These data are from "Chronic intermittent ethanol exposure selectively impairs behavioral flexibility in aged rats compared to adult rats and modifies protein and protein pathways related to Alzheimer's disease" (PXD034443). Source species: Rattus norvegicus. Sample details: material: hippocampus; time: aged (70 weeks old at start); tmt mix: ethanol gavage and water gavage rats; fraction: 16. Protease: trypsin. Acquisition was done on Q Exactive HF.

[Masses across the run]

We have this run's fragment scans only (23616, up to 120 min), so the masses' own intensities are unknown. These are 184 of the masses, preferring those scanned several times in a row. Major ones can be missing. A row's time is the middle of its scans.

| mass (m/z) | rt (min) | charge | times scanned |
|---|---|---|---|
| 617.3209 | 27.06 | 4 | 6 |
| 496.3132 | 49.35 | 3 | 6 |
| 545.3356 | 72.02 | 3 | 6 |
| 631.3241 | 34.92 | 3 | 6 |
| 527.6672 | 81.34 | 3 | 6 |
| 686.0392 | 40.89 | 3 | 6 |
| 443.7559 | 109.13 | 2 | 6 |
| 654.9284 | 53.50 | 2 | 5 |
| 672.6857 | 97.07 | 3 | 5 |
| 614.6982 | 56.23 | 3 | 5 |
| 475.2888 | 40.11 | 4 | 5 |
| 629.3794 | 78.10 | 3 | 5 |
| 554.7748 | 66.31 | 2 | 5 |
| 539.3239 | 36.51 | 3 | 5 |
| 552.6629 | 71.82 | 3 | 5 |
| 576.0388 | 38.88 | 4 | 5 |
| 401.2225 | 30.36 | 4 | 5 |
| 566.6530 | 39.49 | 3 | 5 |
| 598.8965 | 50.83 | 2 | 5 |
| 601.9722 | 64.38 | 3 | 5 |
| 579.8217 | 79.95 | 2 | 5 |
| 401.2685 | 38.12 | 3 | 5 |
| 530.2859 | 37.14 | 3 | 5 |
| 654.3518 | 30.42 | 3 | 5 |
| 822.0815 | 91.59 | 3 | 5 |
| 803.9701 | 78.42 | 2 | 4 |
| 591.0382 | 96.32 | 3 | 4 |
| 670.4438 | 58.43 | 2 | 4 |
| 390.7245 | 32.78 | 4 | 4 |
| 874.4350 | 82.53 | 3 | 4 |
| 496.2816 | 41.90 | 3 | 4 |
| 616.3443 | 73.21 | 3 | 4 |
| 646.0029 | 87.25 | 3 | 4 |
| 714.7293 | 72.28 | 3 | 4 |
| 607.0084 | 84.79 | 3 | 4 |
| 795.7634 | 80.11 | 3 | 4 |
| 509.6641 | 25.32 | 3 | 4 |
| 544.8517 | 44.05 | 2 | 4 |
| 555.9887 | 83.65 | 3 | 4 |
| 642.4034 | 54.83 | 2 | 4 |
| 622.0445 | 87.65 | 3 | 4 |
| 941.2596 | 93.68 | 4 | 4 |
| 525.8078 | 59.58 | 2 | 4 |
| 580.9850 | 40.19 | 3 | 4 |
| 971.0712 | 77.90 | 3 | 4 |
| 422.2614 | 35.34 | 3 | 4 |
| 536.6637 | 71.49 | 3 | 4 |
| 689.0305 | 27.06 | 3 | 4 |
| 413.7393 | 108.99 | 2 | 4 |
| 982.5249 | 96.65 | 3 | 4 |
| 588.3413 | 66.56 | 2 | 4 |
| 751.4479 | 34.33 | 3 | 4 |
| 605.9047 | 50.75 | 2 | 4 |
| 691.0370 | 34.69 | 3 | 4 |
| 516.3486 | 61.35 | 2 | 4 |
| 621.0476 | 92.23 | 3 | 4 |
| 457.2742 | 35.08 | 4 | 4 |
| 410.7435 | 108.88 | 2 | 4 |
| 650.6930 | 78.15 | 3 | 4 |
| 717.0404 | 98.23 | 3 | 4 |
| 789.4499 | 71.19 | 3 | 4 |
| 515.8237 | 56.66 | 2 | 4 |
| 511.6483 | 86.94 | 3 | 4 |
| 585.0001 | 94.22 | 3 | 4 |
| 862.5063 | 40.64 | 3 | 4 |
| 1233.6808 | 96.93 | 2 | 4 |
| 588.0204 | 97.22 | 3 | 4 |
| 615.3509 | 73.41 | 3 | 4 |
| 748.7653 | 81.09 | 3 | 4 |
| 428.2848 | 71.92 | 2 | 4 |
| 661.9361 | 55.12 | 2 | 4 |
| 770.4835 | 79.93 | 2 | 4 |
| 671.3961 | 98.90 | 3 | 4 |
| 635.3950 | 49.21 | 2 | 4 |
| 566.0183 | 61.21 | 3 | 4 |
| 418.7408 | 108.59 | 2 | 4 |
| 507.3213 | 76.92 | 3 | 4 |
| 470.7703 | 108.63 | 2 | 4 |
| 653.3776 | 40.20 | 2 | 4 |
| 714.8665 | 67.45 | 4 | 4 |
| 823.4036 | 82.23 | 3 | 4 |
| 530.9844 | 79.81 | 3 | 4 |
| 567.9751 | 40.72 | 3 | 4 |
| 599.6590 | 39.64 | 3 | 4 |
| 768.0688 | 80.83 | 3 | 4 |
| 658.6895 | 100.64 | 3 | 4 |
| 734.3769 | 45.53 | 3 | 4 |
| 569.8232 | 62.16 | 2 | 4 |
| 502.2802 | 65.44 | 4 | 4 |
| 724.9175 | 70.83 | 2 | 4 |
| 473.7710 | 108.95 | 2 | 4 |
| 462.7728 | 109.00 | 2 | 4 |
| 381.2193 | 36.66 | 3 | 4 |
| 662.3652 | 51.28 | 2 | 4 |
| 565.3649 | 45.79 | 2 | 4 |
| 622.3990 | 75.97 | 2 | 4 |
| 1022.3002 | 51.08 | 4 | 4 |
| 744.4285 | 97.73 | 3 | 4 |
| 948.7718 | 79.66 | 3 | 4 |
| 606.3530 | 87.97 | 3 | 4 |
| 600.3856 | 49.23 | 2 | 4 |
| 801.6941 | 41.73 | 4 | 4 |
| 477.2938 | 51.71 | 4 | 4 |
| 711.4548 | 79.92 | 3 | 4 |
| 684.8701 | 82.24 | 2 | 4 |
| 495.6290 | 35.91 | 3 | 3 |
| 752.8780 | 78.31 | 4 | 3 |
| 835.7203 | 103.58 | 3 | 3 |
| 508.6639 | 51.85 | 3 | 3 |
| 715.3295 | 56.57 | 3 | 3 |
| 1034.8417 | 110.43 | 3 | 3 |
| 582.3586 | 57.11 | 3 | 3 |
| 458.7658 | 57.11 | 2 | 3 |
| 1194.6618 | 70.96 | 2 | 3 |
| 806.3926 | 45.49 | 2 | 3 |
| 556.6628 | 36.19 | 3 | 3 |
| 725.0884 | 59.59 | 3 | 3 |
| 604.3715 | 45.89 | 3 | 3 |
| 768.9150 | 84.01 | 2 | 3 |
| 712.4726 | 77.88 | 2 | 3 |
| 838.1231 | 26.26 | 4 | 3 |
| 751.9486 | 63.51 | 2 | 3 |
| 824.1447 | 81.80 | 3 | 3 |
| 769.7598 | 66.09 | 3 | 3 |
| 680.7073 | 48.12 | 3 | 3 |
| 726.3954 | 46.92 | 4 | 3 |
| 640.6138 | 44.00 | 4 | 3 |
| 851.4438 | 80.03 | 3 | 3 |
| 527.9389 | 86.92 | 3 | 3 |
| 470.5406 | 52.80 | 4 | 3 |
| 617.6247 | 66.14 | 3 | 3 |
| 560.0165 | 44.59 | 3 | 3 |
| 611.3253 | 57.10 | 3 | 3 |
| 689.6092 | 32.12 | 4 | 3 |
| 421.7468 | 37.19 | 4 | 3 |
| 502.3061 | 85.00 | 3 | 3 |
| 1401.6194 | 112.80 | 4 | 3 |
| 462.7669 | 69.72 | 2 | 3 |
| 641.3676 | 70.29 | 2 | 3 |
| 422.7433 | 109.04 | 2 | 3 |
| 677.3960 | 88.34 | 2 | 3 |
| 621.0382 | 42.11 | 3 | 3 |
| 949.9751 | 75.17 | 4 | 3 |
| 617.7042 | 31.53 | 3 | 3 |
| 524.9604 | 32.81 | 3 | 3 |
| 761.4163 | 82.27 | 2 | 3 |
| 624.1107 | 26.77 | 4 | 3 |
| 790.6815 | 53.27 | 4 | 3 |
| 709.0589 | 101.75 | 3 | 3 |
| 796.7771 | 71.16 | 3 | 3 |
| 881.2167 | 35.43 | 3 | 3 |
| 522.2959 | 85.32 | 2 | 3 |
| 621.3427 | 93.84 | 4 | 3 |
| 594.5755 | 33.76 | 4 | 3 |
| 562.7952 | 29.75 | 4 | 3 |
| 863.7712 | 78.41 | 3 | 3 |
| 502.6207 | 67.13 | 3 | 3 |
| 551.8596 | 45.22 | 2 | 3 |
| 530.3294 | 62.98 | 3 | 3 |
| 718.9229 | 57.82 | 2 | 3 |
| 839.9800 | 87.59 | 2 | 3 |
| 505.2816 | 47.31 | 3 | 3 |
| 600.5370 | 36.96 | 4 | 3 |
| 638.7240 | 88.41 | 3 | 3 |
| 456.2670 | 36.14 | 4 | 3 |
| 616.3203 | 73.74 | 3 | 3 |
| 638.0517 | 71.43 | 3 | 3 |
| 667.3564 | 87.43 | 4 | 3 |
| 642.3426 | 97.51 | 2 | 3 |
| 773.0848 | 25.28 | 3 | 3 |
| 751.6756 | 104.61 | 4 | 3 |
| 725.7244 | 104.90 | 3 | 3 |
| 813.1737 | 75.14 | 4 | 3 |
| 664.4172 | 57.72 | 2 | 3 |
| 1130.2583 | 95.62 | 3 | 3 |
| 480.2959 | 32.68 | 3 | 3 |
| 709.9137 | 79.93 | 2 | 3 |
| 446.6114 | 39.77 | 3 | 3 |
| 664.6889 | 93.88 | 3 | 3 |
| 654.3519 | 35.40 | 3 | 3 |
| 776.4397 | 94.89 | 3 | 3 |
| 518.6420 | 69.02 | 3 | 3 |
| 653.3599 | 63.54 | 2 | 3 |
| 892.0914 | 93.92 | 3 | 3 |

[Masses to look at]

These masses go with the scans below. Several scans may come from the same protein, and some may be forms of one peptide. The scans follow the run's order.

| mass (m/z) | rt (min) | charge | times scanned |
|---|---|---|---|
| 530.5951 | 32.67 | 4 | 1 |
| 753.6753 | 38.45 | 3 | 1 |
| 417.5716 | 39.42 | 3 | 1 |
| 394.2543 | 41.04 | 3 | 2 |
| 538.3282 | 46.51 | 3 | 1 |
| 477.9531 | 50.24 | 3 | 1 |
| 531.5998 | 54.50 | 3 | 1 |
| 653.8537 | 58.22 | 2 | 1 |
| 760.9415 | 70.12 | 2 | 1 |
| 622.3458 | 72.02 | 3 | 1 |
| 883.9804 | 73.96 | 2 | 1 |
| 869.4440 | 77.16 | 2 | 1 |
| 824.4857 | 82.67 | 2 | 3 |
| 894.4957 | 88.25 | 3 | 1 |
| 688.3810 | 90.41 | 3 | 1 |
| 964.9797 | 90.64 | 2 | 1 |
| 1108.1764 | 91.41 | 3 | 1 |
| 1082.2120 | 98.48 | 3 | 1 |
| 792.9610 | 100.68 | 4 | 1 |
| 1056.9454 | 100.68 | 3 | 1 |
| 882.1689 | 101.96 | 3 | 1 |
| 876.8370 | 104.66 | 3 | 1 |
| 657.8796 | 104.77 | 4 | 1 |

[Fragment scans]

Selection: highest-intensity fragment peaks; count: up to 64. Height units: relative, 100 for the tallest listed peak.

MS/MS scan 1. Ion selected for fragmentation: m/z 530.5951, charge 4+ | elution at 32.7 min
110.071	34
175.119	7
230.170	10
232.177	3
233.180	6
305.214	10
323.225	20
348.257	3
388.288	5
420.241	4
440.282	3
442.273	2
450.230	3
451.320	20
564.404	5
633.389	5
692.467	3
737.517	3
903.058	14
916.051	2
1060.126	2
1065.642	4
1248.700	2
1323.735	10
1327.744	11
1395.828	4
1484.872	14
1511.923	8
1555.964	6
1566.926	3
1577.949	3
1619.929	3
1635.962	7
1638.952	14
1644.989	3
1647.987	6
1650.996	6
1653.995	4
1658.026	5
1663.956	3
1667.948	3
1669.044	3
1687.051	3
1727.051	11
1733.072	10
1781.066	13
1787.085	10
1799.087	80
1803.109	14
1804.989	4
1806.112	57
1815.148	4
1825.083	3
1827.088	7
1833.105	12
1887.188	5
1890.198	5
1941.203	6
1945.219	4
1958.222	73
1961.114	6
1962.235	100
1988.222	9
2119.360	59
Match: (+304.21)-K(+304.21)K(+304.21)EEQLK(+304.21) - very likely
Source protein: Splicing factor 3B, subunit 6 (Sf3b6, M0R835)
Peak assignments: y1 = 451.32; y2 = 564.40; y3 = 692.47; b1 = 737.52; b5 = 1555.96; b6 = 1669.04; precursor = 2119.36; cleaved tag = 305.21

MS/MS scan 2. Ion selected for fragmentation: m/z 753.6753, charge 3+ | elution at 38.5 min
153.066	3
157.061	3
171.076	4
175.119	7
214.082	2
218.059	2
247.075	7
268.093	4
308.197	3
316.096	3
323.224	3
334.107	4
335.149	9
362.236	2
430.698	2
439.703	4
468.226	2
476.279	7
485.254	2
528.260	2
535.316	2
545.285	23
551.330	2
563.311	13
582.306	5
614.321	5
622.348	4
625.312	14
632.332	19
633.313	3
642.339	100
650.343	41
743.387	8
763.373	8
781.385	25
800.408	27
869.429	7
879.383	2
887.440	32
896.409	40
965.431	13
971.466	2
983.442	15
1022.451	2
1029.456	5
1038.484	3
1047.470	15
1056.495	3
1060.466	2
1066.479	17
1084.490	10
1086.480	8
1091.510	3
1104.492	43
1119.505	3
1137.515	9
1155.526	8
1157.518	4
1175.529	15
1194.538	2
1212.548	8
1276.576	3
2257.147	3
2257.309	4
Match: (+304.21)-GNSSMDSTAGC(+57.02)SGTPPIC(+57.02)R - near certain
Source protein: Neurofibromin (Nf1, P97526)
Peak assignments: y1 = 175.12; y2 = 335.15; y4 = 545.29; y5 = 642.34; y6 = 743.39; y7 = 800.41; y8 = 887.44; y9 = 1047.47; y10 = 1104.49; y11 = 1175.53; y12 = 1276.58; b1 = 362.24; b2 = 476.28; b3 = 563.31; b4 = 650.34; b5 = 781.39; b6 = 896.41; b7 = 983.44; b8 = 1084.49; b9 = 1155.53; b10 = 1212.55; y4-NH3 = 528.26; y5-NH3 = 625.31; y8-H2O = 869.43; y9-H2O = 1029.46; y10-H2O = 1086.48; y11-H2O = 1157.52; b4-H2O = 632.33; b4-NH3 = 633.31; b5-H2O = 763.37; b6-NH3 = 879.38; b7-H2O = 965.43; b8-H2O = 1066.48; b9-H2O = 1137.52; b10-H2O = 1194.54; a3 = 535.32; a4 = 622.35; a8 = 1056.50; internal-GC(+57.02) = 218.06; internal-MD = 247.08; internal-PPI = 308.20; internal-SMD-H2O = 316.10; internal-SMD = 334.11; internal-PPIC(+57.02) = 468.23

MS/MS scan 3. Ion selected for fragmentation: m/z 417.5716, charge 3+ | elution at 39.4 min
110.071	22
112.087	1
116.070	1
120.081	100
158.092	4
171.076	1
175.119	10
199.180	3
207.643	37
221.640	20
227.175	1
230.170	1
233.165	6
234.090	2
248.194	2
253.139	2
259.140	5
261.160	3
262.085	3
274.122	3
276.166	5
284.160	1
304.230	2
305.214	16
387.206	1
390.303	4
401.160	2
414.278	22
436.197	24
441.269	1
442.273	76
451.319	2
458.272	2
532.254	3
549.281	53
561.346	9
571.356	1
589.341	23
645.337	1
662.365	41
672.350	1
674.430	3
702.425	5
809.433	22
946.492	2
Match: (+304.21)-HFLIC(+57.02)TR - near certain
Source protein: Ras-specific guanine nucleotide-releasing factor 2 (Rasgrf2, Q99JE4)
Peak assignments: y1 = 175.12; y2 = 276.17; y3 = 436.20; y4 = 549.28; y5 = 662.37; y6 = 809.43; b1 = 442.27; b1^2+ = 221.64; b2 = 589.34; b3 = 702.43; y1-NH3 = 158.09; y2-NH3 = 259.14; y4-NH3 = 532.25; y5-NH3 = 645.34; a1 = 414.28; a2 = 561.35; a3 = 674.43; internal-LI-CO = 199.18; internal-LI = 227.18; internal-FL-CO = 233.17; internal-C(+57.02)T-CO = 234.09; internal-FL = 261.16; internal-C(+57.02)T = 262.09; internal-IC(+57.02) = 274.12; internal-LIC(+57.02) = 387.21; immonium H = 110.07; immonium R-NH3 = 112.09; immonium F = 120.08; cleaved tag = 305.21

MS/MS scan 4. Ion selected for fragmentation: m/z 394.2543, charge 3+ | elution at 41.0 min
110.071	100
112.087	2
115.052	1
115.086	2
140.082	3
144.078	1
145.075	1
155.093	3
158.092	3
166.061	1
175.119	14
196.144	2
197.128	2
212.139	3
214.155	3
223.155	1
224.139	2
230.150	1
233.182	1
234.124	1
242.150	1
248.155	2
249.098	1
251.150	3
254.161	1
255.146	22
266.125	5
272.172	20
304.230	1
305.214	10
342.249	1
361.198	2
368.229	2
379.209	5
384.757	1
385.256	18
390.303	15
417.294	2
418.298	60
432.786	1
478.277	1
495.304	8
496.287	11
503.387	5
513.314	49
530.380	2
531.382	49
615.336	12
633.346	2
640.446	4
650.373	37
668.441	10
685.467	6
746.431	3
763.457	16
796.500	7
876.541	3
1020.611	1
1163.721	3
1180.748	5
Match: none found

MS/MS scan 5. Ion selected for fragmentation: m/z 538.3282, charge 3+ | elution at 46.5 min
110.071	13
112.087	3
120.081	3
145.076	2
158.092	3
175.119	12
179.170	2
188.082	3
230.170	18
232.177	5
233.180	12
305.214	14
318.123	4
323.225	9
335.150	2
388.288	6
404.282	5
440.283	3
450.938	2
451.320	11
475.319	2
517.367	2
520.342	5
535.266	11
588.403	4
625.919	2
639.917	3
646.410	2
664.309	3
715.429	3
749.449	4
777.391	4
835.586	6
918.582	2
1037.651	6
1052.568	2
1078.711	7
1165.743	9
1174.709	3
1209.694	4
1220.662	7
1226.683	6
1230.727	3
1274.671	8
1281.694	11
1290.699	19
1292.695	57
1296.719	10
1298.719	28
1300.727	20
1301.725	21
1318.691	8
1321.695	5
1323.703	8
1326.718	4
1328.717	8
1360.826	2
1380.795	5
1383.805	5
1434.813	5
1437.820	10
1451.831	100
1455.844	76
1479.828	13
Match: (+304.21)-VK(+304.21)LESLC(+57.02)R - very likely
Source protein: Tetratricopeptide repeat protein 7B (Ttc7b, A0A8I6A7F1)
Peak assignments: y1 = 175.12; y2 = 335.15; y4 = 535.27; y5 = 664.31; y6 = 777.39; y7 = 1209.69; b1 = 404.28; b4 = 1078.71; b5 = 1165.74; b6^2+ = 639.92; y1-NH3 = 158.09; y2-NH3 = 318.12; immonium R-NH3 = 112.09; cleaved tag = 305.21

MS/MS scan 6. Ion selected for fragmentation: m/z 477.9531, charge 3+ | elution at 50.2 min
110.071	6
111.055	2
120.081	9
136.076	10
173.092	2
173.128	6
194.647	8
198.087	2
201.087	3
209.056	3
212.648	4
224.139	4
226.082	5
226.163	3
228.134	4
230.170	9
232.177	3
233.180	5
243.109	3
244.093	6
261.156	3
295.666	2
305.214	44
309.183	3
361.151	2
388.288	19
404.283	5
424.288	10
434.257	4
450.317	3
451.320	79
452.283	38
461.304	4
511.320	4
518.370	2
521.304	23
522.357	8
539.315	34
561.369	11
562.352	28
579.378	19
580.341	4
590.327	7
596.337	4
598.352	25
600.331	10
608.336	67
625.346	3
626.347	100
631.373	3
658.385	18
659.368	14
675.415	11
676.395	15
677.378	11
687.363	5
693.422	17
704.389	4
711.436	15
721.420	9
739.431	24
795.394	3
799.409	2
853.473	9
Match: (+304.21)-FSSLNQK(+304.21) - near certain
Source protein: Inositol polyphosphate-5-phosphatase F (Inpp5f, A0A8I5ZLP4)
Peak assignments: y1 = 451.32; y1^2+ = 226.16; y2 = 579.38; y3 = 693.42; b1 = 452.28; b2 = 539.32; b3 = 626.35; b4 = 739.43; b5 = 853.47; y2-H2O = 561.37; y2-NH3 = 562.35; y3-H2O = 675.42; y3-NH3 = 676.40; b2-H2O = 521.30; b3-H2O = 608.34; b4-H2O = 721.42; a1 = 424.29; a2 = 511.32; a3 = 598.35; a4 = 711.44; internal-LN = 228.13; internal-NQ = 243.11; immonium F = 120.08; cleaved tag = 305.21

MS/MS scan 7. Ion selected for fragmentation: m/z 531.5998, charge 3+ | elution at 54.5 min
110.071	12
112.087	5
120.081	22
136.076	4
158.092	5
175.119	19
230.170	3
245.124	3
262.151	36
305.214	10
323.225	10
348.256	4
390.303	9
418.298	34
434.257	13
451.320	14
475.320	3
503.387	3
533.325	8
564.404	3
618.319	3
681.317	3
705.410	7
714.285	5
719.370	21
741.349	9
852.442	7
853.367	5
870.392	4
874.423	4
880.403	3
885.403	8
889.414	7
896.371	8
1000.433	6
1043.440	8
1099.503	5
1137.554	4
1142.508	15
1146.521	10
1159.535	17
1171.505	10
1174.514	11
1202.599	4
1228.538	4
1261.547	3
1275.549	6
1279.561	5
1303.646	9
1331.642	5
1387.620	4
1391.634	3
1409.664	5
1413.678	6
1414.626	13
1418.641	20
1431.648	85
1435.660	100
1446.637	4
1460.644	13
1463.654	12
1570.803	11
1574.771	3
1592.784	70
Match: (+304.21)-EVFGDTLNESR and a sodium ion in place of a proton (+21.982 Da), position not fixed by the fragments - very likely
Source protein: Potassium channel tetramerization domain containing 12 (Kctd12, A0A8I5Y7I2)
Peak assignments: y1 = 175.12; y2 = 262.15; y5 = 618.32; y6 = 719.37; y10 = 1159.54; b1 = 434.26; b2 = 533.33; b5 = 874.42; b8 = 1202.60; b9 = 1331.64; y1-NH3 = 158.09; y2-NH3 = 245.12; y8-NH3 = 896.37; y9-NH3 = 1043.44; y10-NH3 = 1142.51; a9 = 1303.65; precursor = 1592.78; immonium R-NH3 = 112.09; immonium F = 120.08; cleaved tag = 305.21

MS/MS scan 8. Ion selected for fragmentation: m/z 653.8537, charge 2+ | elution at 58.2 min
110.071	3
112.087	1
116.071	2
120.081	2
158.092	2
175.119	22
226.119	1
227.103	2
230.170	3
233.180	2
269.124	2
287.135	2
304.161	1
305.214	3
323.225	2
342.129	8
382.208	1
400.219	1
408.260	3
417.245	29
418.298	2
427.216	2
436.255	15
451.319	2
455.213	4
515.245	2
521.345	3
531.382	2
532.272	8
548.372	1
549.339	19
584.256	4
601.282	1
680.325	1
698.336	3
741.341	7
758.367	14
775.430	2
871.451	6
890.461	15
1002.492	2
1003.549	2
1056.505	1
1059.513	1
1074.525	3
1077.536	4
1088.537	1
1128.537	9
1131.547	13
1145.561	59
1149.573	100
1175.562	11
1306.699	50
Match: (+304.21)-MIPEDLER - near certain
Source protein: Cysteine sulfinic acid decarboxylase (Csad, Q64611)
Peak assignments: y1 = 175.12; y2 = 304.16; y3 = 417.25; y4 = 532.27; y6 = 758.37; y7 = 871.45; b1 = 436.26; b2 = 549.34; b4 = 775.43; b5 = 890.46; b6 = 1003.55; y1-NH3 = 158.09; y2-NH3 = 287.14; y3-NH3 = 400.22; y4-NH3 = 515.25; y6-NH3 = 741.34; a1 = 408.26; a2 = 521.35; precursor = 1306.70; internal-PED = 342.13; internal-IPED = 455.21; internal-PEDLE = 584.26; immonium R-NH3 = 112.09; cleaved tag = 305.21

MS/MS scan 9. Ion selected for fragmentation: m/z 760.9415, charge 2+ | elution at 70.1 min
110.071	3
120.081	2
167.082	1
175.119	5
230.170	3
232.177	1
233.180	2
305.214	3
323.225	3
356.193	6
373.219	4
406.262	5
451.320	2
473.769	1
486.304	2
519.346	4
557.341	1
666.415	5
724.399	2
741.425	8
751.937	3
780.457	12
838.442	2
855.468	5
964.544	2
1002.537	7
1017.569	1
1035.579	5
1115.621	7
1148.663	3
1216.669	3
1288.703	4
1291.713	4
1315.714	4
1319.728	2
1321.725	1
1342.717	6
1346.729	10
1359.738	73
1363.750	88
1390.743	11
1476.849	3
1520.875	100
Match: (+304.21)-TLFNPSALPTR - near certain
Source protein: Cationic amino acid transporter 2 (Slc7a2, B5D5N9)
Peak assignments: y1 = 175.12; y3 = 373.22; y4 = 486.30; y5 = 557.34; y7 = 741.43; y8 = 855.47; y9 = 1002.54; y10 = 1115.62; b1 = 406.26; b2 = 519.35; b3 = 666.42; b4 = 780.46; b6 = 964.54; b7 = 1035.58; b8 = 1148.66; y3-NH3 = 356.19; y7-NH3 = 724.40; y8-NH3 = 838.44; b7-H2O = 1017.57; precursor-H2O^2+ = 751.94; precursor = 1520.88; immonium F = 120.08; cleaved tag = 305.21

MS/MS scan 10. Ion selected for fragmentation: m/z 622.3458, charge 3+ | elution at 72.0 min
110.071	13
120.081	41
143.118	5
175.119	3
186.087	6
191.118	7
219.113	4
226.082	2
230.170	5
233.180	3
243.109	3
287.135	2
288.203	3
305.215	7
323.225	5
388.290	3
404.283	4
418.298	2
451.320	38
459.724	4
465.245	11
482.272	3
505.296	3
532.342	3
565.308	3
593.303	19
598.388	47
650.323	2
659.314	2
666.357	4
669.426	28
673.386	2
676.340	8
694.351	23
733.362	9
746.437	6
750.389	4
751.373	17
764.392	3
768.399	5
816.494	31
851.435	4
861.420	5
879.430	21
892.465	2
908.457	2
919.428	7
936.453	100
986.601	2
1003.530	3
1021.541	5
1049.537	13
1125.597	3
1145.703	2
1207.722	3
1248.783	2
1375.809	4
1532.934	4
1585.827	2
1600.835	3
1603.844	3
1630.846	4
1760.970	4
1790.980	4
Match: (+304.21)-C(+57.02)QTGQGIFAFK(+304.21) - near certain
Source protein: Fibroblast growth factor receptor substrate 3 (Frs3, Q52RG8)
Peak assignments: y1 = 451.32; y2 = 598.39; y3 = 669.43; y4 = 816.49; y6 = 986.60; b1 = 465.25; b2 = 593.30; b3 = 694.35; b4 = 751.37; b5 = 879.43; b6 = 936.45; b7 = 1049.54; b3-H2O = 676.34; b4-H2O = 733.36; b5-H2O = 861.42; b6-NH3 = 919.43; a2 = 565.31; a3 = 666.36; a5 = 851.44; a6 = 908.46; a7 = 1021.54; internal-GQ = 186.09; internal-FA-CO = 191.12; internal-FA = 219.11; internal-GQG = 243.11; internal-QTG = 287.14; immonium F = 120.08; cleaved tag = 305.22

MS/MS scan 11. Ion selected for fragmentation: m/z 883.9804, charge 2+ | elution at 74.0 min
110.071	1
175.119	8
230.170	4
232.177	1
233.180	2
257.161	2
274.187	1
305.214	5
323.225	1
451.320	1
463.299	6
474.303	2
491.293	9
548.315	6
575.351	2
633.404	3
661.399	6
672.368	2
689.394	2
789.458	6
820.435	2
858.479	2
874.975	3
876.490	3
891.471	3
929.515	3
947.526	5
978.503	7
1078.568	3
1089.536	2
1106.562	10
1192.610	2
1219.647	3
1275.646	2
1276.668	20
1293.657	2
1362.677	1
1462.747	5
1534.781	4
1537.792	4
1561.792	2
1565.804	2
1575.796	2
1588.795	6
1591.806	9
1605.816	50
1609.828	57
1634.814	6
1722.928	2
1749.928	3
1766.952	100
Match: (+304.21)-WGIQSAMNTSIVR - near certain
Source protein: DnaJ homolog subfamily C member 11 (Dnajc11, A6IUF7)
Peak assignments: y1 = 175.12; y2 = 274.19; y4 = 474.30; y5 = 575.35; y6 = 689.39; y7 = 820.44; y8 = 891.47; y9 = 978.50; y10 = 1106.56; y11 = 1219.65; y12 = 1276.67; b1 = 491.29; b2 = 548.32; b3 = 661.40; b4 = 789.46; b5 = 876.49; b6 = 947.53; b7 = 1078.57; b8 = 1192.61; b9 = 1293.66; y2-NH3 = 257.16; y6-NH3 = 672.37; y10-NH3 = 1089.54; b5-H2O = 858.48; b6-H2O = 929.52; b9-H2O = 1275.65; b10-H2O = 1362.68; a1 = 463.30; a3 = 633.40; precursor-H2O^2+ = 874.98; precursor = 1766.95; cleaved tag = 305.21

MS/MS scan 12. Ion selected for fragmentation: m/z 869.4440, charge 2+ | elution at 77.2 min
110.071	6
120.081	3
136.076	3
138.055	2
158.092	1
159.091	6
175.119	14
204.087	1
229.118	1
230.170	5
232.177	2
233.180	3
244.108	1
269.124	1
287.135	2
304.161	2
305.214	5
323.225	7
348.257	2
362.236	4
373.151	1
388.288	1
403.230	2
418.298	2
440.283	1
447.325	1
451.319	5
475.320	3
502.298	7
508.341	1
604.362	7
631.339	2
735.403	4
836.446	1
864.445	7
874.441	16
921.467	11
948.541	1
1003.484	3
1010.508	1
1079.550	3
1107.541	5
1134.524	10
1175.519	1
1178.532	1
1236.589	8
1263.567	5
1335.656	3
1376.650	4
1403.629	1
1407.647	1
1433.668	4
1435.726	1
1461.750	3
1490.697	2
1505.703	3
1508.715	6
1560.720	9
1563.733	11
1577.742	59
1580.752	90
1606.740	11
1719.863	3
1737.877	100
Match: (+304.21)-GLEMEGWEVVER - near certain
Source protein: DnaJ homolog subfamily C member 11 (Dnajc11, A6IUF7)
Peak assignments: y1 = 175.12; y2 = 304.16; y3 = 403.23; y4 = 502.30; y5 = 631.34; y7 = 874.44; y8 = 1003.48; y9 = 1134.52; y10 = 1263.57; y11 = 1376.65; b1 = 362.24; b2 = 475.32; b3 = 604.36; b4 = 735.40; b5 = 864.45; b6 = 921.47; b7 = 1107.54; b8 = 1236.59; b9 = 1335.66; y1-NH3 = 158.09; y2-NH3 = 287.14; a2 = 447.33; a5 = 836.45; a7 = 1079.55; precursor = 1737.88; internal-EGW = 373.15; immonium W = 159.09; cleaved tag = 305.21

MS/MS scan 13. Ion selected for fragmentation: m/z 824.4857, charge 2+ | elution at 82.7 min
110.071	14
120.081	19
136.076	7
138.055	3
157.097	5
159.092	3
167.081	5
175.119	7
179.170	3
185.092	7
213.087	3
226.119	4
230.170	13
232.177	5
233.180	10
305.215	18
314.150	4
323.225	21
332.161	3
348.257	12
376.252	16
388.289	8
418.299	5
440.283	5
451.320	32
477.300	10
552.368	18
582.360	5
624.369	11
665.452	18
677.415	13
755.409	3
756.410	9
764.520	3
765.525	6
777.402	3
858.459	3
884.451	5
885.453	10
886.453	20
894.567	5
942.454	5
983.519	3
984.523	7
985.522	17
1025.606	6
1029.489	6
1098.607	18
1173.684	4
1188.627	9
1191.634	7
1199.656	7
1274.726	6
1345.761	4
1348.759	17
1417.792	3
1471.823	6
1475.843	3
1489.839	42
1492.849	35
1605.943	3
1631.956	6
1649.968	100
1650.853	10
Match: (+304.21)-ATFMEVLTK(+304.21) - near certain
Source protein: Neurofibromin (Nf1, P97526)
Peak assignments: y1 = 451.32; y2 = 552.37; y3 = 665.45; y4 = 764.52; b1 = 376.25; b2 = 477.30; b3 = 624.37; b4 = 755.41; b5 = 884.45; b6 = 983.52; a1 = 348.26; immonium F = 120.08; cleaved tag = 305.22

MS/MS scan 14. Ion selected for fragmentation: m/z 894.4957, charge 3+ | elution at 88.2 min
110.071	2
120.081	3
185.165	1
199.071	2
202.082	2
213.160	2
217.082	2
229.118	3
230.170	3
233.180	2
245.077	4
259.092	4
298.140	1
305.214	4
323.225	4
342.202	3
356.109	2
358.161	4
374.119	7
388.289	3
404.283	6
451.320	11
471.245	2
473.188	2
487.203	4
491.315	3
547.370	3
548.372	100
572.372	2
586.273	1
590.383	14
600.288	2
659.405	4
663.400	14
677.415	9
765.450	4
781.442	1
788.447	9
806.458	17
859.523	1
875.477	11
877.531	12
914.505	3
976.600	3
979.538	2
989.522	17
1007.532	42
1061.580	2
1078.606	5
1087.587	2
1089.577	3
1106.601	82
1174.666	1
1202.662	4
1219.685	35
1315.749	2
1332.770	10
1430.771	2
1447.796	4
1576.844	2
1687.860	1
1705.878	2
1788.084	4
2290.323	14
Match: (+304.21)-VSVSESNVLLDEEVLTDPK(+304.21) - near certain
Source protein: Neurofibromin (Nf1, P97526)
Peak assignments: y1 = 451.32; y2 = 548.37; y3 = 663.40; y5 = 877.53; y6 = 976.60; y11^2+ = 788.45; b1 = 404.28; b2 = 491.32; b3 = 590.38; b4 = 677.42; b5 = 806.46; b7 = 1007.53; b8 = 1106.60; b9 = 1219.69; b10 = 1332.77; b11 = 1447.80; b12 = 1576.84; b13 = 1705.88; y5-H2O = 859.52; b3-H2O = 572.37; b4-H2O = 659.41; b6-H2O = 875.48; b7-H2O = 989.52; b8-NH3 = 1089.58; b9-NH3 = 1202.66; b10-NH3 = 1315.75; b11-NH3 = 1430.77; b13-H2O = 1687.86; a7 = 979.54; a8 = 1078.61; internal-VL-CO = 185.17; internal-SE-H2O = 199.07; internal-SN = 202.08; internal-VL = 213.16; internal-SE = 217.08; internal-LD = 229.12; internal-DE = 245.08; internal-EE = 259.09; internal-LLD = 342.20; internal-DEE-H2O = 356.11; internal-LDE = 358.16; internal-DEE = 374.12; internal-LLDE = 471.25; internal-DEEV = 473.19; internal-LDEE = 487.20; cleaved tag = 305.21

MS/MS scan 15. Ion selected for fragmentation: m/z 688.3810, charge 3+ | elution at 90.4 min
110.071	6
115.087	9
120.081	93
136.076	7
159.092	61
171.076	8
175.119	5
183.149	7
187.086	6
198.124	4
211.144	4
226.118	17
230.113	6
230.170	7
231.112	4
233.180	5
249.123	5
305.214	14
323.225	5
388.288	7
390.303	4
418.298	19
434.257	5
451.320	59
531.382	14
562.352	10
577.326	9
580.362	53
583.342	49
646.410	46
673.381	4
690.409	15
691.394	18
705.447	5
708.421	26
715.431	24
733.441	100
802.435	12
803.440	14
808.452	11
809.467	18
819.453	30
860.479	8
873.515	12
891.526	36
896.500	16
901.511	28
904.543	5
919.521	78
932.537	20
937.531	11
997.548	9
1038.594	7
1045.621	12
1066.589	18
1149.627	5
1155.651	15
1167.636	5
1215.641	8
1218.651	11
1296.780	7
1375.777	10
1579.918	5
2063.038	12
Match: (+304.21)-LLDSWFTSTQEK(+304.21) - near certain
Source protein: Protein jagunal homolog 1 (Jagn1, Q4KM64)
Peak assignments: y1 = 451.32; y2 = 580.36; y3 = 708.42; y4 = 809.47; y5 = 896.50; y6 = 997.55; b1 = 418.30; b2 = 531.38; b3 = 646.41; b4 = 733.44; b5 = 919.52; b6 = 1066.59; b7 = 1167.64; y2-H2O = 562.35; y3-H2O = 690.41; y3-NH3 = 691.39; b4-H2O = 715.43; b5-H2O = 901.51; b7-H2O = 1149.63; a1 = 390.30; a4 = 705.45; a5 = 891.53; a6 = 1038.59; internal-TQ = 230.11; internal-FT-H2O = 231.11; internal-FT = 249.12; immonium F = 120.08; immonium W = 159.09; cleaved tag = 305.21

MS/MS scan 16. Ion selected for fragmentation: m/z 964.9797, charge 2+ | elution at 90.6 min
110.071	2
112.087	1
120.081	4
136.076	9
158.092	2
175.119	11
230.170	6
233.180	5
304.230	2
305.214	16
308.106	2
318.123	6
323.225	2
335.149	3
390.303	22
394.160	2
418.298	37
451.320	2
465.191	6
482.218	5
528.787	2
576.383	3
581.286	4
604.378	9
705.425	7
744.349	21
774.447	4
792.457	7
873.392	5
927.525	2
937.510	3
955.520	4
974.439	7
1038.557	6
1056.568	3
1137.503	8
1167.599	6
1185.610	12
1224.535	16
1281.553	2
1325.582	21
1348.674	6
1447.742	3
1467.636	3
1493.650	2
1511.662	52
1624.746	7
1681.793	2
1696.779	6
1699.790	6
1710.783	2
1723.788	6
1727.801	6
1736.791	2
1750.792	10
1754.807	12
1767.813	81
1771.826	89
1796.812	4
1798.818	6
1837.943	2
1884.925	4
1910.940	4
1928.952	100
Match: (+304.21)-IWTSYTEYVFC(+57.02)R - near certain
Source protein: Potassium channel tetramerization domain containing 12 (Kctd12, A0A8I5Y7I2)
Peak assignments: y1 = 175.12; y2 = 335.15; y3 = 482.22; y4 = 581.29; y5 = 744.35; y6 = 873.39; y7 = 974.44; y8 = 1137.50; y9 = 1224.54; y10 = 1325.58; y11 = 1511.66; b1 = 418.30; b2 = 604.38; b3 = 705.43; b4 = 792.46; b5 = 955.52; b6 = 1056.57; b7 = 1185.61; b8 = 1348.67; b9 = 1447.74; y1-NH3 = 158.09; y2-NH3 = 318.12; y3-NH3 = 465.19; y11-H2O = 1493.65; b4-H2O = 774.45; b5-H2O = 937.51; b6-H2O = 1038.56; b7-H2O = 1167.60; a1 = 390.30; a2 = 576.38; a5 = 927.53; precursor = 1928.95; internal-FC(+57.02) = 308.11; internal-YTE = 394.16; immonium R-NH3 = 112.09; immonium F = 120.08; immonium Y = 136.08; cleaved tag = 305.21

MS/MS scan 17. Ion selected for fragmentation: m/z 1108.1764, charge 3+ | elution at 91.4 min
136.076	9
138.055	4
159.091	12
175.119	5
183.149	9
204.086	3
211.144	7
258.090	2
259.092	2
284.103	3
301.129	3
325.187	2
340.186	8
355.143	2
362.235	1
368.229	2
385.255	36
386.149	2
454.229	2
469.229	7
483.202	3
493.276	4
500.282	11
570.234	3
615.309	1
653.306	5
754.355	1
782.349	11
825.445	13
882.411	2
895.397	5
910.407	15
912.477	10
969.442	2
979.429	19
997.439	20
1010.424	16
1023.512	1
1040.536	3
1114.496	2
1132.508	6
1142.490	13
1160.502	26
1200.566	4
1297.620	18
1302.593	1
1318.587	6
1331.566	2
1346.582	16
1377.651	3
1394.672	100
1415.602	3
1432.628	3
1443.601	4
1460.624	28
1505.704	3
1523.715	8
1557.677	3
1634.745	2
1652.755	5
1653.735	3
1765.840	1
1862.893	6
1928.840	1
Match: (+304.21)-GMC(+57.02)EQSYWNPLEEPPC(+57.02)QSPLDDPLR - near certain
Source protein: Tetratricopeptide repeat protein 7B (Ttc7b, A0A8I6A7F1)
Peak assignments: y1 = 175.12; y3 = 385.26; y4 = 500.28; y5 = 615.31; y7 = 825.45; y8 = 912.48; y9 = 1040.54; y10 = 1200.57; y11 = 1297.62; y12 = 1394.67; y13 = 1523.72; y14 = 1652.76; y15 = 1765.84; y16 = 1862.89; b1 = 362.24; b2 = 493.28; b3 = 653.31; b4 = 782.35; b5 = 910.41; b6 = 997.44; b7 = 1160.50; b8 = 1346.58; b9 = 1460.62; b10 = 1557.68; b13 = 1928.84; y3-NH3 = 368.23; y9-NH3 = 1023.51; y12-NH3 = 1377.65; y13-H2O = 1505.70; y14-H2O = 1634.75; b6-H2O = 979.43; b7-H2O = 1142.49; b9-NH3 = 1443.60; b11-NH3 = 1653.74; a4 = 754.36; a5 = 882.41; a6 = 969.44; a7 = 1132.51; a8 = 1318.59; a9 = 1432.63; internal-PL-CO = 183.15; internal-PL = 211.14; internal-PC(+57.02) = 258.09; internal-EE = 259.09; internal-WN = 301.13; internal-NPL = 325.19; internal-PLE = 340.19; internal-PPC(+57.02) = 355.14; internal-PC(+57.02)Q = 386.15; internal-NPLE = 454.23; internal-PLEE = 469.23; internal-PPC(+57.02)Q = 483.20; internal-PPC(+57.02)QS = 570.23; immonium Y = 136.08; immonium W = 159.09

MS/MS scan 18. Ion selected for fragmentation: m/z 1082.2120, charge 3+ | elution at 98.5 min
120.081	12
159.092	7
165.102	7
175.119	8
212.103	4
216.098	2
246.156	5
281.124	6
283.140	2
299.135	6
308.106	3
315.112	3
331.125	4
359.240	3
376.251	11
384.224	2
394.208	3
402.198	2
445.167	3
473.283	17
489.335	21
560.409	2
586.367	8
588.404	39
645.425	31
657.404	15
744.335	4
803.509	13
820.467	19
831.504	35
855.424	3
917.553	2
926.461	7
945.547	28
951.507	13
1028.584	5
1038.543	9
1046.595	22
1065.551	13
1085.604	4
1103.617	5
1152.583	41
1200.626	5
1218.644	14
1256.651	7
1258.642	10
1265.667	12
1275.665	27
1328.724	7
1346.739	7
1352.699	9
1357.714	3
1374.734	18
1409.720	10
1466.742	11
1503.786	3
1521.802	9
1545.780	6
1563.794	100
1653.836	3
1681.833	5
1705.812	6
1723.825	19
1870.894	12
Match: (+304.21)-ALVGWNTGDGVFC(+57.02)PGGSISNMYAINLAR - near certain
Source protein: Cysteine sulfinic acid decarboxylase (Csad, Q64611)
Peak assignments: y1 = 175.12; y2 = 246.16; y3 = 359.24; y4 = 473.28; y5 = 586.37; y6 = 657.40; y7 = 820.47; y8 = 951.51; y9 = 1065.55; y10 = 1152.58; y11 = 1265.67; y12 = 1352.70; y13 = 1409.72; y14 = 1466.74; y15 = 1563.79; y16 = 1723.83; y17 = 1870.89; b1 = 376.25; b2 = 489.34; b3 = 588.40; b4 = 645.43; b5 = 831.50; b6 = 945.55; b7 = 1046.60; b8 = 1103.62; b9 = 1218.64; b10 = 1275.67; b11 = 1374.73; b12 = 1521.80; b13 = 1681.83; y15-H2O = 1545.78; y16-H2O = 1705.81; b7-H2O = 1028.58; b8-H2O = 1085.60; b9-H2O = 1200.63; b10-NH3 = 1258.64; b11-NH3 = 1357.71; b12-H2O = 1503.79; a3 = 560.41; a5 = 803.51; a6 = 917.55; a11 = 1346.74; a13 = 1653.84; internal-PGG = 212.10; internal-NT = 216.10; internal-PGGS = 299.14; internal-FC(+57.02) = 308.11; internal-C(+57.02)PG = 315.11; internal-TGDG = 331.13; internal-SISN = 402.20; immonium F = 120.08; immonium W = 159.09

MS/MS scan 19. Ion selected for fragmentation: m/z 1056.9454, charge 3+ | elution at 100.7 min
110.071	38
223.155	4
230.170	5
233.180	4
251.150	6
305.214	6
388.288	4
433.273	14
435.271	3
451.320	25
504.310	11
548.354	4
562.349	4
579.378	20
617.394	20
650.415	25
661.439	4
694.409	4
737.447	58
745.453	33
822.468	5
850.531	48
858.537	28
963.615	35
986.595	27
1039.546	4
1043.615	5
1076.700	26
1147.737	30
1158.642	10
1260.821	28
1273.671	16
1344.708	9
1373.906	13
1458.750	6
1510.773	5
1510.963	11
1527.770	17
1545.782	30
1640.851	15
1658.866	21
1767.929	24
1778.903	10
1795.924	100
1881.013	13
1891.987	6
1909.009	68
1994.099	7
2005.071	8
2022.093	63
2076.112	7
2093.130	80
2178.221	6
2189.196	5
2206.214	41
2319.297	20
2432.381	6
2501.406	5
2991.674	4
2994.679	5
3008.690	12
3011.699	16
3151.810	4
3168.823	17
Match: (+304.21)-QALQLQGDDANSLHLLALLLSAQK(+304.21) - near certain
Source protein: Tetratricopeptide repeat protein 7B (Ttc7b, A0A8I6A7F1)
Peak assignments: y1 = 451.32; y2 = 579.38; y3 = 650.42; y4 = 737.45; y5 = 850.53; y6 = 963.62; y7 = 1076.70; y8 = 1147.74; y9 = 1260.82; y10 = 1373.91; y11 = 1510.96; b1 = 433.27; b2 = 504.31; b3 = 617.39; b4 = 745.45; b5 = 858.54; b6 = 986.60; b7 = 1043.62; b8 = 1158.64; b9 = 1273.67; b10 = 1344.71; b11 = 1458.75; b12 = 1545.78; b13 = 1658.87; b14 = 1795.92; b15 = 1909.01; b16 = 2022.09; b17 = 2093.13; b18 = 2206.21; b19 = 2319.30; b20 = 2432.38; y2-NH3 = 562.35; b12-H2O = 1527.77; b13-H2O = 1640.85; b14-NH3 = 1778.90; b15-NH3 = 1891.99; b16-NH3 = 2005.07; b17-NH3 = 2076.11; b18-NH3 = 2189.20; b21-H2O = 2501.41; a14 = 1767.93; a15 = 1881.01; a16 = 1994.10; a18 = 2178.22; precursor = 3168.82; internal-LH-CO = 223.16; internal-LH = 251.15; internal-HLLA = 435.27; immonium H = 110.07; cleaved tag = 305.21

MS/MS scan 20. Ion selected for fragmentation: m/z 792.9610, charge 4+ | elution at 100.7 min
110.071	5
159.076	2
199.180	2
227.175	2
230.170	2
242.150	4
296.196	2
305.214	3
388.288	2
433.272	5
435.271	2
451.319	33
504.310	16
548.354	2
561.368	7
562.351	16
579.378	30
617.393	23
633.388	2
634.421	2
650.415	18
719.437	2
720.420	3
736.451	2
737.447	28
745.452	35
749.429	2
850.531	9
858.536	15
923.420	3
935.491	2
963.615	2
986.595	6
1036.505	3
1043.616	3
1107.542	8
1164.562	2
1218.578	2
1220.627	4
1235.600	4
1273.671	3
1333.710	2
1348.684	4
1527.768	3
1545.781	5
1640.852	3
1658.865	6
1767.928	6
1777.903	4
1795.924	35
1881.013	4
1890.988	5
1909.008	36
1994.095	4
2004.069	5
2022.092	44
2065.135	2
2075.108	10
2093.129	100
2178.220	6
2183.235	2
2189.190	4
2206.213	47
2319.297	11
Same neutral mass as scan 19, at another charge and at about the same time. The peaks in common include that scan's b18, b19, y1, y2, y3, y4, y5 and y6.
Match: (+304.21)-QALQLQGDDANSLHLLALLLSAQK(+304.21) - near certain
Source protein: Tetratricopeptide repeat protein 7B (Ttc7b, A0A8I6A7F1)
Peak assignments: y1 = 451.32; y2 = 579.38; y3 = 650.42; y4 = 737.45; y5 = 850.53; y6 = 963.62; y18 = 2183.24; b1 = 433.27; b2 = 504.31; b3 = 617.39; b4 = 745.45; b5 = 858.54; b6 = 986.60; b7 = 1043.62; b9 = 1273.67; b12 = 1545.78; b13 = 1658.87; b14 = 1795.92; b15 = 1909.01; b16 = 2022.09; b17 = 2093.13; b18 = 2206.21; b19 = 2319.30; y2-H2O = 561.37; y2-NH3 = 562.35; y3-NH3 = 633.39; y4-H2O = 719.44; y4-NH3 = 720.42; b12-H2O = 1527.77; b13-H2O = 1640.85; b14-H2O = 1777.90; b15-H2O = 1890.99; b16-H2O = 2004.07; b17-H2O = 2075.11; b18-NH3 = 2189.19; a14 = 1767.93; a15 = 1881.01; a16 = 1994.10; a17 = 2065.14; a18 = 2178.22; internal-SA = 159.08; internal-LL-CO = 199.18; internal-LL = 227.18; internal-LQ = 242.15; internal-HLLA = 435.27; immonium H = 110.07; cleaved tag = 305.21

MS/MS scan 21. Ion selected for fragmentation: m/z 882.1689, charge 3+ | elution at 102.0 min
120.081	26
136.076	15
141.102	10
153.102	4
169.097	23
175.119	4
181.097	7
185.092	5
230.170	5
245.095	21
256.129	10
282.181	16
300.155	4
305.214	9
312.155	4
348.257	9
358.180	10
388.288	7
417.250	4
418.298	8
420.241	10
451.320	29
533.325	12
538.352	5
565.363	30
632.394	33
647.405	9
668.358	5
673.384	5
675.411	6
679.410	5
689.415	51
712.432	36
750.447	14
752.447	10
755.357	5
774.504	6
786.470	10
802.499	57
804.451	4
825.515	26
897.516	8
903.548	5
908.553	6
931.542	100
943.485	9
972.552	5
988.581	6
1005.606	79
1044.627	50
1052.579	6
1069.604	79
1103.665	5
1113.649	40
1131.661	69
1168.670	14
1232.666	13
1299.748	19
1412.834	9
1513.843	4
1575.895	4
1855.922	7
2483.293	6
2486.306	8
Match: (+304.21)-DLVGLELSPALYPM(+15.99)LFNK(+304.21) - near certain
Source protein: Neurofibromin (Nf1, P97526)
Peak assignments: y1 = 451.32; y2 = 565.36; y3 = 712.43; y4 = 825.52; y5 = 972.55; y6 = 1069.60; y7 = 1232.67; y8^2+ = 673.38; y10 = 1513.84; b1 = 420.24; b2 = 533.33; b3 = 632.39; b4 = 689.42; b5 = 802.50; b6 = 931.54; b7 = 1044.63; b8 = 1131.66; b10 = 1299.75; b11 = 1412.83; b12 = 1575.90; y5-CH4SO = 908.55; y6-CH4SO = 1005.61; y6-NH3 = 1052.58; y7-CH4SO = 1168.67; b8-H2O = 1113.65; a5 = 774.50; a6 = 903.55; a8 = 1103.67; internal-PA-CO = 141.10; internal-PA = 169.10; internal-SP = 185.09; internal-PM(+15.99) = 245.10; internal-SPA = 256.13; internal-PAL = 282.18; internal-GLE = 300.16; internal-PM(+15.99)L = 358.18; immonium F = 120.08; immonium Y = 136.08; cleaved tag = 305.21

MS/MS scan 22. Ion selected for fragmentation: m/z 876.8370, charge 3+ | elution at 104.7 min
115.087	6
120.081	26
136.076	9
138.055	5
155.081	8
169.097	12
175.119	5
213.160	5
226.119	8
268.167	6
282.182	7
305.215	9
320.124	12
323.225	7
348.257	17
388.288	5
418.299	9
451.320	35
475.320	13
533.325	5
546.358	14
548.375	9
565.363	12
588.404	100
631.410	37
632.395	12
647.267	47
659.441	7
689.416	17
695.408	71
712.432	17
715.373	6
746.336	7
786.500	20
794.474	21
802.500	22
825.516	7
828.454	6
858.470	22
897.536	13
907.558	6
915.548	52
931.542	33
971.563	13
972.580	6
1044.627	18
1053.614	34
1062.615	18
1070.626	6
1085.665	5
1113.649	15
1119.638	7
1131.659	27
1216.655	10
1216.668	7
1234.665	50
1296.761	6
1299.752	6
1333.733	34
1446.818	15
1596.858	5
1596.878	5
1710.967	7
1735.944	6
Compared with scan 21, the neutral mass is about 16.00 Da lighter. Shared peaks include scan 21's b6, b7, b8, b10, y1, y2, y3 and y4. Moved by the same mass: scan 21's y6 to 1053.61, y7 to 1216.67.
Match: (+304.21)-DLVGLELSPALYPMLFNK(+304.21) - near certain
Source protein: Neurofibromin (Nf1, P97526)
Peak assignments: y1 = 451.32; y2 = 565.36; y3 = 712.43; y4 = 825.52; y6 = 1053.61; y7 = 1216.67; b2 = 533.33; b3 = 632.40; b4 = 689.42; b5 = 802.50; b6 = 931.54; b7 = 1044.63; b8 = 1131.66; b10 = 1299.75; y3-NH3 = 695.41; b8-H2O = 1113.65; internal-PAL = 282.18; immonium F = 120.08; immonium Y = 136.08; cleaved tag = 305.22

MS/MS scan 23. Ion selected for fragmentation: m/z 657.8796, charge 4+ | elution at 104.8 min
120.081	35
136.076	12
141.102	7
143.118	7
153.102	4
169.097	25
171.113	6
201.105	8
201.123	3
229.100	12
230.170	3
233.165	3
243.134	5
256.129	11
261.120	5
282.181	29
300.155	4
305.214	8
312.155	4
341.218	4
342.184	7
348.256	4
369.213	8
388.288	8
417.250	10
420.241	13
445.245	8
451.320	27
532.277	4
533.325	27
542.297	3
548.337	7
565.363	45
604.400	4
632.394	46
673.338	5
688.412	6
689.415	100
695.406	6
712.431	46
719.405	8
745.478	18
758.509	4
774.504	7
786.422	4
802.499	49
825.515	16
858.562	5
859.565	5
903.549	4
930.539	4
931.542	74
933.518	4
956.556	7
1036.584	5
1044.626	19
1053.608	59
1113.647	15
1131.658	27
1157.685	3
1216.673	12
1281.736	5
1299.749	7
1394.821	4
The same neutral mass as scan 22, at another charge and at about the same time. Recurring here: scan 22's b8, b10, y1, y2, y3, y4, y6 and y7.
Match: (+304.21)-DLVGLELSPALYPMLFNK(+304.21) - near certain
Source protein: Neurofibromin (Nf1, P97526)
Peak assignments: y1 = 451.32; y2 = 565.36; y3 = 712.43; y4 = 825.52; y5 = 956.56; y6 = 1053.61; y7 = 1216.67; b1 = 420.24; b2 = 533.33; b3 = 632.39; b4 = 689.42; b5 = 802.50; b6 = 931.54; b7 = 1044.63; b8 = 1131.66; b10 = 1299.75; y2-NH3 = 548.34; y3-NH3 = 695.41; y6-NH3 = 1036.58; b8-H2O = 1113.65; b10-H2O = 1281.74; b11-H2O = 1394.82; a3 = 604.40; a5 = 774.50; a6 = 903.55; internal-PA-CO = 141.10; internal-GL-CO = 143.12; internal-PA = 169.10; internal-GL = 171.11; internal-PM-CO = 201.11; internal-LS = 201.12; internal-PM = 229.10; internal-LE = 243.13; internal-SPA = 256.13; internal-PAL = 282.18; internal-GLE = 300.16; internal-PML = 342.18; internal-LSPA = 369.21; internal-PALY = 445.25; internal-PALYP = 542.30; internal-PALYPM = 673.34; immonium F = 120.08; immonium Y = 136.08; cleaved tag = 305.21

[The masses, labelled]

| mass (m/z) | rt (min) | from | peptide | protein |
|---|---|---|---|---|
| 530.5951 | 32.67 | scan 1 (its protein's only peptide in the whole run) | (+304.21)-K(+304.21)K(+304.21)EEQLK(+304.21) | Sf3b6 (rests on one peptide) |
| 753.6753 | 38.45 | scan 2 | (+304.21)-GNSSMDSTAGC(+57.02)SGTPPIC(+57.02)R | Nf1 |
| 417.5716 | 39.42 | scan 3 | (+304.21)-HFLIC(+57.02)TR | Rasgrf2 |
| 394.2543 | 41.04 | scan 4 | unknown | - |
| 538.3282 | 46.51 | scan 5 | (+304.21)-VK(+304.21)LESLC(+57.02)R | Ttc7b |
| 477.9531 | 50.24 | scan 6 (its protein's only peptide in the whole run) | (+304.21)-FSSLNQK(+304.21) | Inpp5f (rests on one peptide) |
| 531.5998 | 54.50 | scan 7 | (+304.21)-EVFGDTLNESR and a sodium ion in place of a proton (+21.982 Da), position not fixed by the fragments | Kctd12 |
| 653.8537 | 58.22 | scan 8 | (+304.21)-MIPEDLER | Csad |
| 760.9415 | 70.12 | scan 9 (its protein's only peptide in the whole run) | (+304.21)-TLFNPSALPTR | Slc7a2 (rests on one peptide) |
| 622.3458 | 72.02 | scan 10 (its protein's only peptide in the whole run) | (+304.21)-C(+57.02)QTGQGIFAFK(+304.21) | Frs3 (rests on one peptide) |
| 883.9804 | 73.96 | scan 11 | (+304.21)-WGIQSAMNTSIVR | Dnajc11 |
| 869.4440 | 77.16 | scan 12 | (+304.21)-GLEMEGWEVVER | Dnajc11 |
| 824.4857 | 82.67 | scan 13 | (+304.21)-ATFMEVLTK(+304.21) | Nf1 |
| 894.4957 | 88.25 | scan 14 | (+304.21)-VSVSESNVLLDEEVLTDPK(+304.21) | Nf1 |
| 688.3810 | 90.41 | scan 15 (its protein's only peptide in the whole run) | (+304.21)-LLDSWFTSTQEK(+304.21) | Jagn1 (rests on one peptide) |
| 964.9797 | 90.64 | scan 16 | (+304.21)-IWTSYTEYVFC(+57.02)R | Kctd12 |
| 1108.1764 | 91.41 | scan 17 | (+304.21)-GMC(+57.02)EQSYWNPLEEPPC(+57.02)QSPLDDPLR | Ttc7b |
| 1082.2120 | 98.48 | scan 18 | (+304.21)-ALVGWNTGDGVFC(+57.02)PGGSISNMYAINLAR | Csad |
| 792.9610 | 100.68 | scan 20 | (+304.21)-QALQLQGDDANSLHLLALLLSAQK(+304.21) | Ttc7b |
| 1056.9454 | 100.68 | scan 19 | (+304.21)-QALQLQGDDANSLHLLALLLSAQK(+304.21) | Ttc7b |
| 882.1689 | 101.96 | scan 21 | (+304.21)-DLVGLELSPALYPM(+15.99)LFNK(+304.21) | Nf1 |
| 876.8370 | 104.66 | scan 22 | (+304.21)-DLVGLELSPALYPMLFNK(+304.21) | Nf1 |
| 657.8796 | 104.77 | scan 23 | (+304.21)-DLVGLELSPALYPMLFNK(+304.21) | Nf1 |

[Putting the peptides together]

- Scans 2, 13, 14, 21, 22 and 23: 4 peptides of Neurofibromin (Nf1, P97526). These scans cover residues 665-683, 921-938, 1179-1187 and 2577-2595 of its 2820 residues.
- Scans 5, 17, 19 and 20: 3 peptides of Tetratricopeptide repeat protein 7B (Ttc7b, A0A8I6A7F1). These scans cover residues 272-296, 540-563 and 590-597 of its 914 residues.
- Scans 7 and 16: 2 peptides of Potassium channel tetramerization domain containing 12 (Kctd12, A0A8I5Y7I2). These scans cover residues 249-259 and 315-326 of its 327 residues.
- Scans 8 and 18: 2 peptides of Cysteine sulfinic acid decarboxylase (Csad, Q64611). These scans cover residues 137-164 and 219-226 of its 493 residues.
- Scans 11 and 12: 2 peptides of DnaJ homolog subfamily C member 11 (Dnajc11, A6IUF7). These scans cover residues 85-96 and 274-286 of its 559 residues.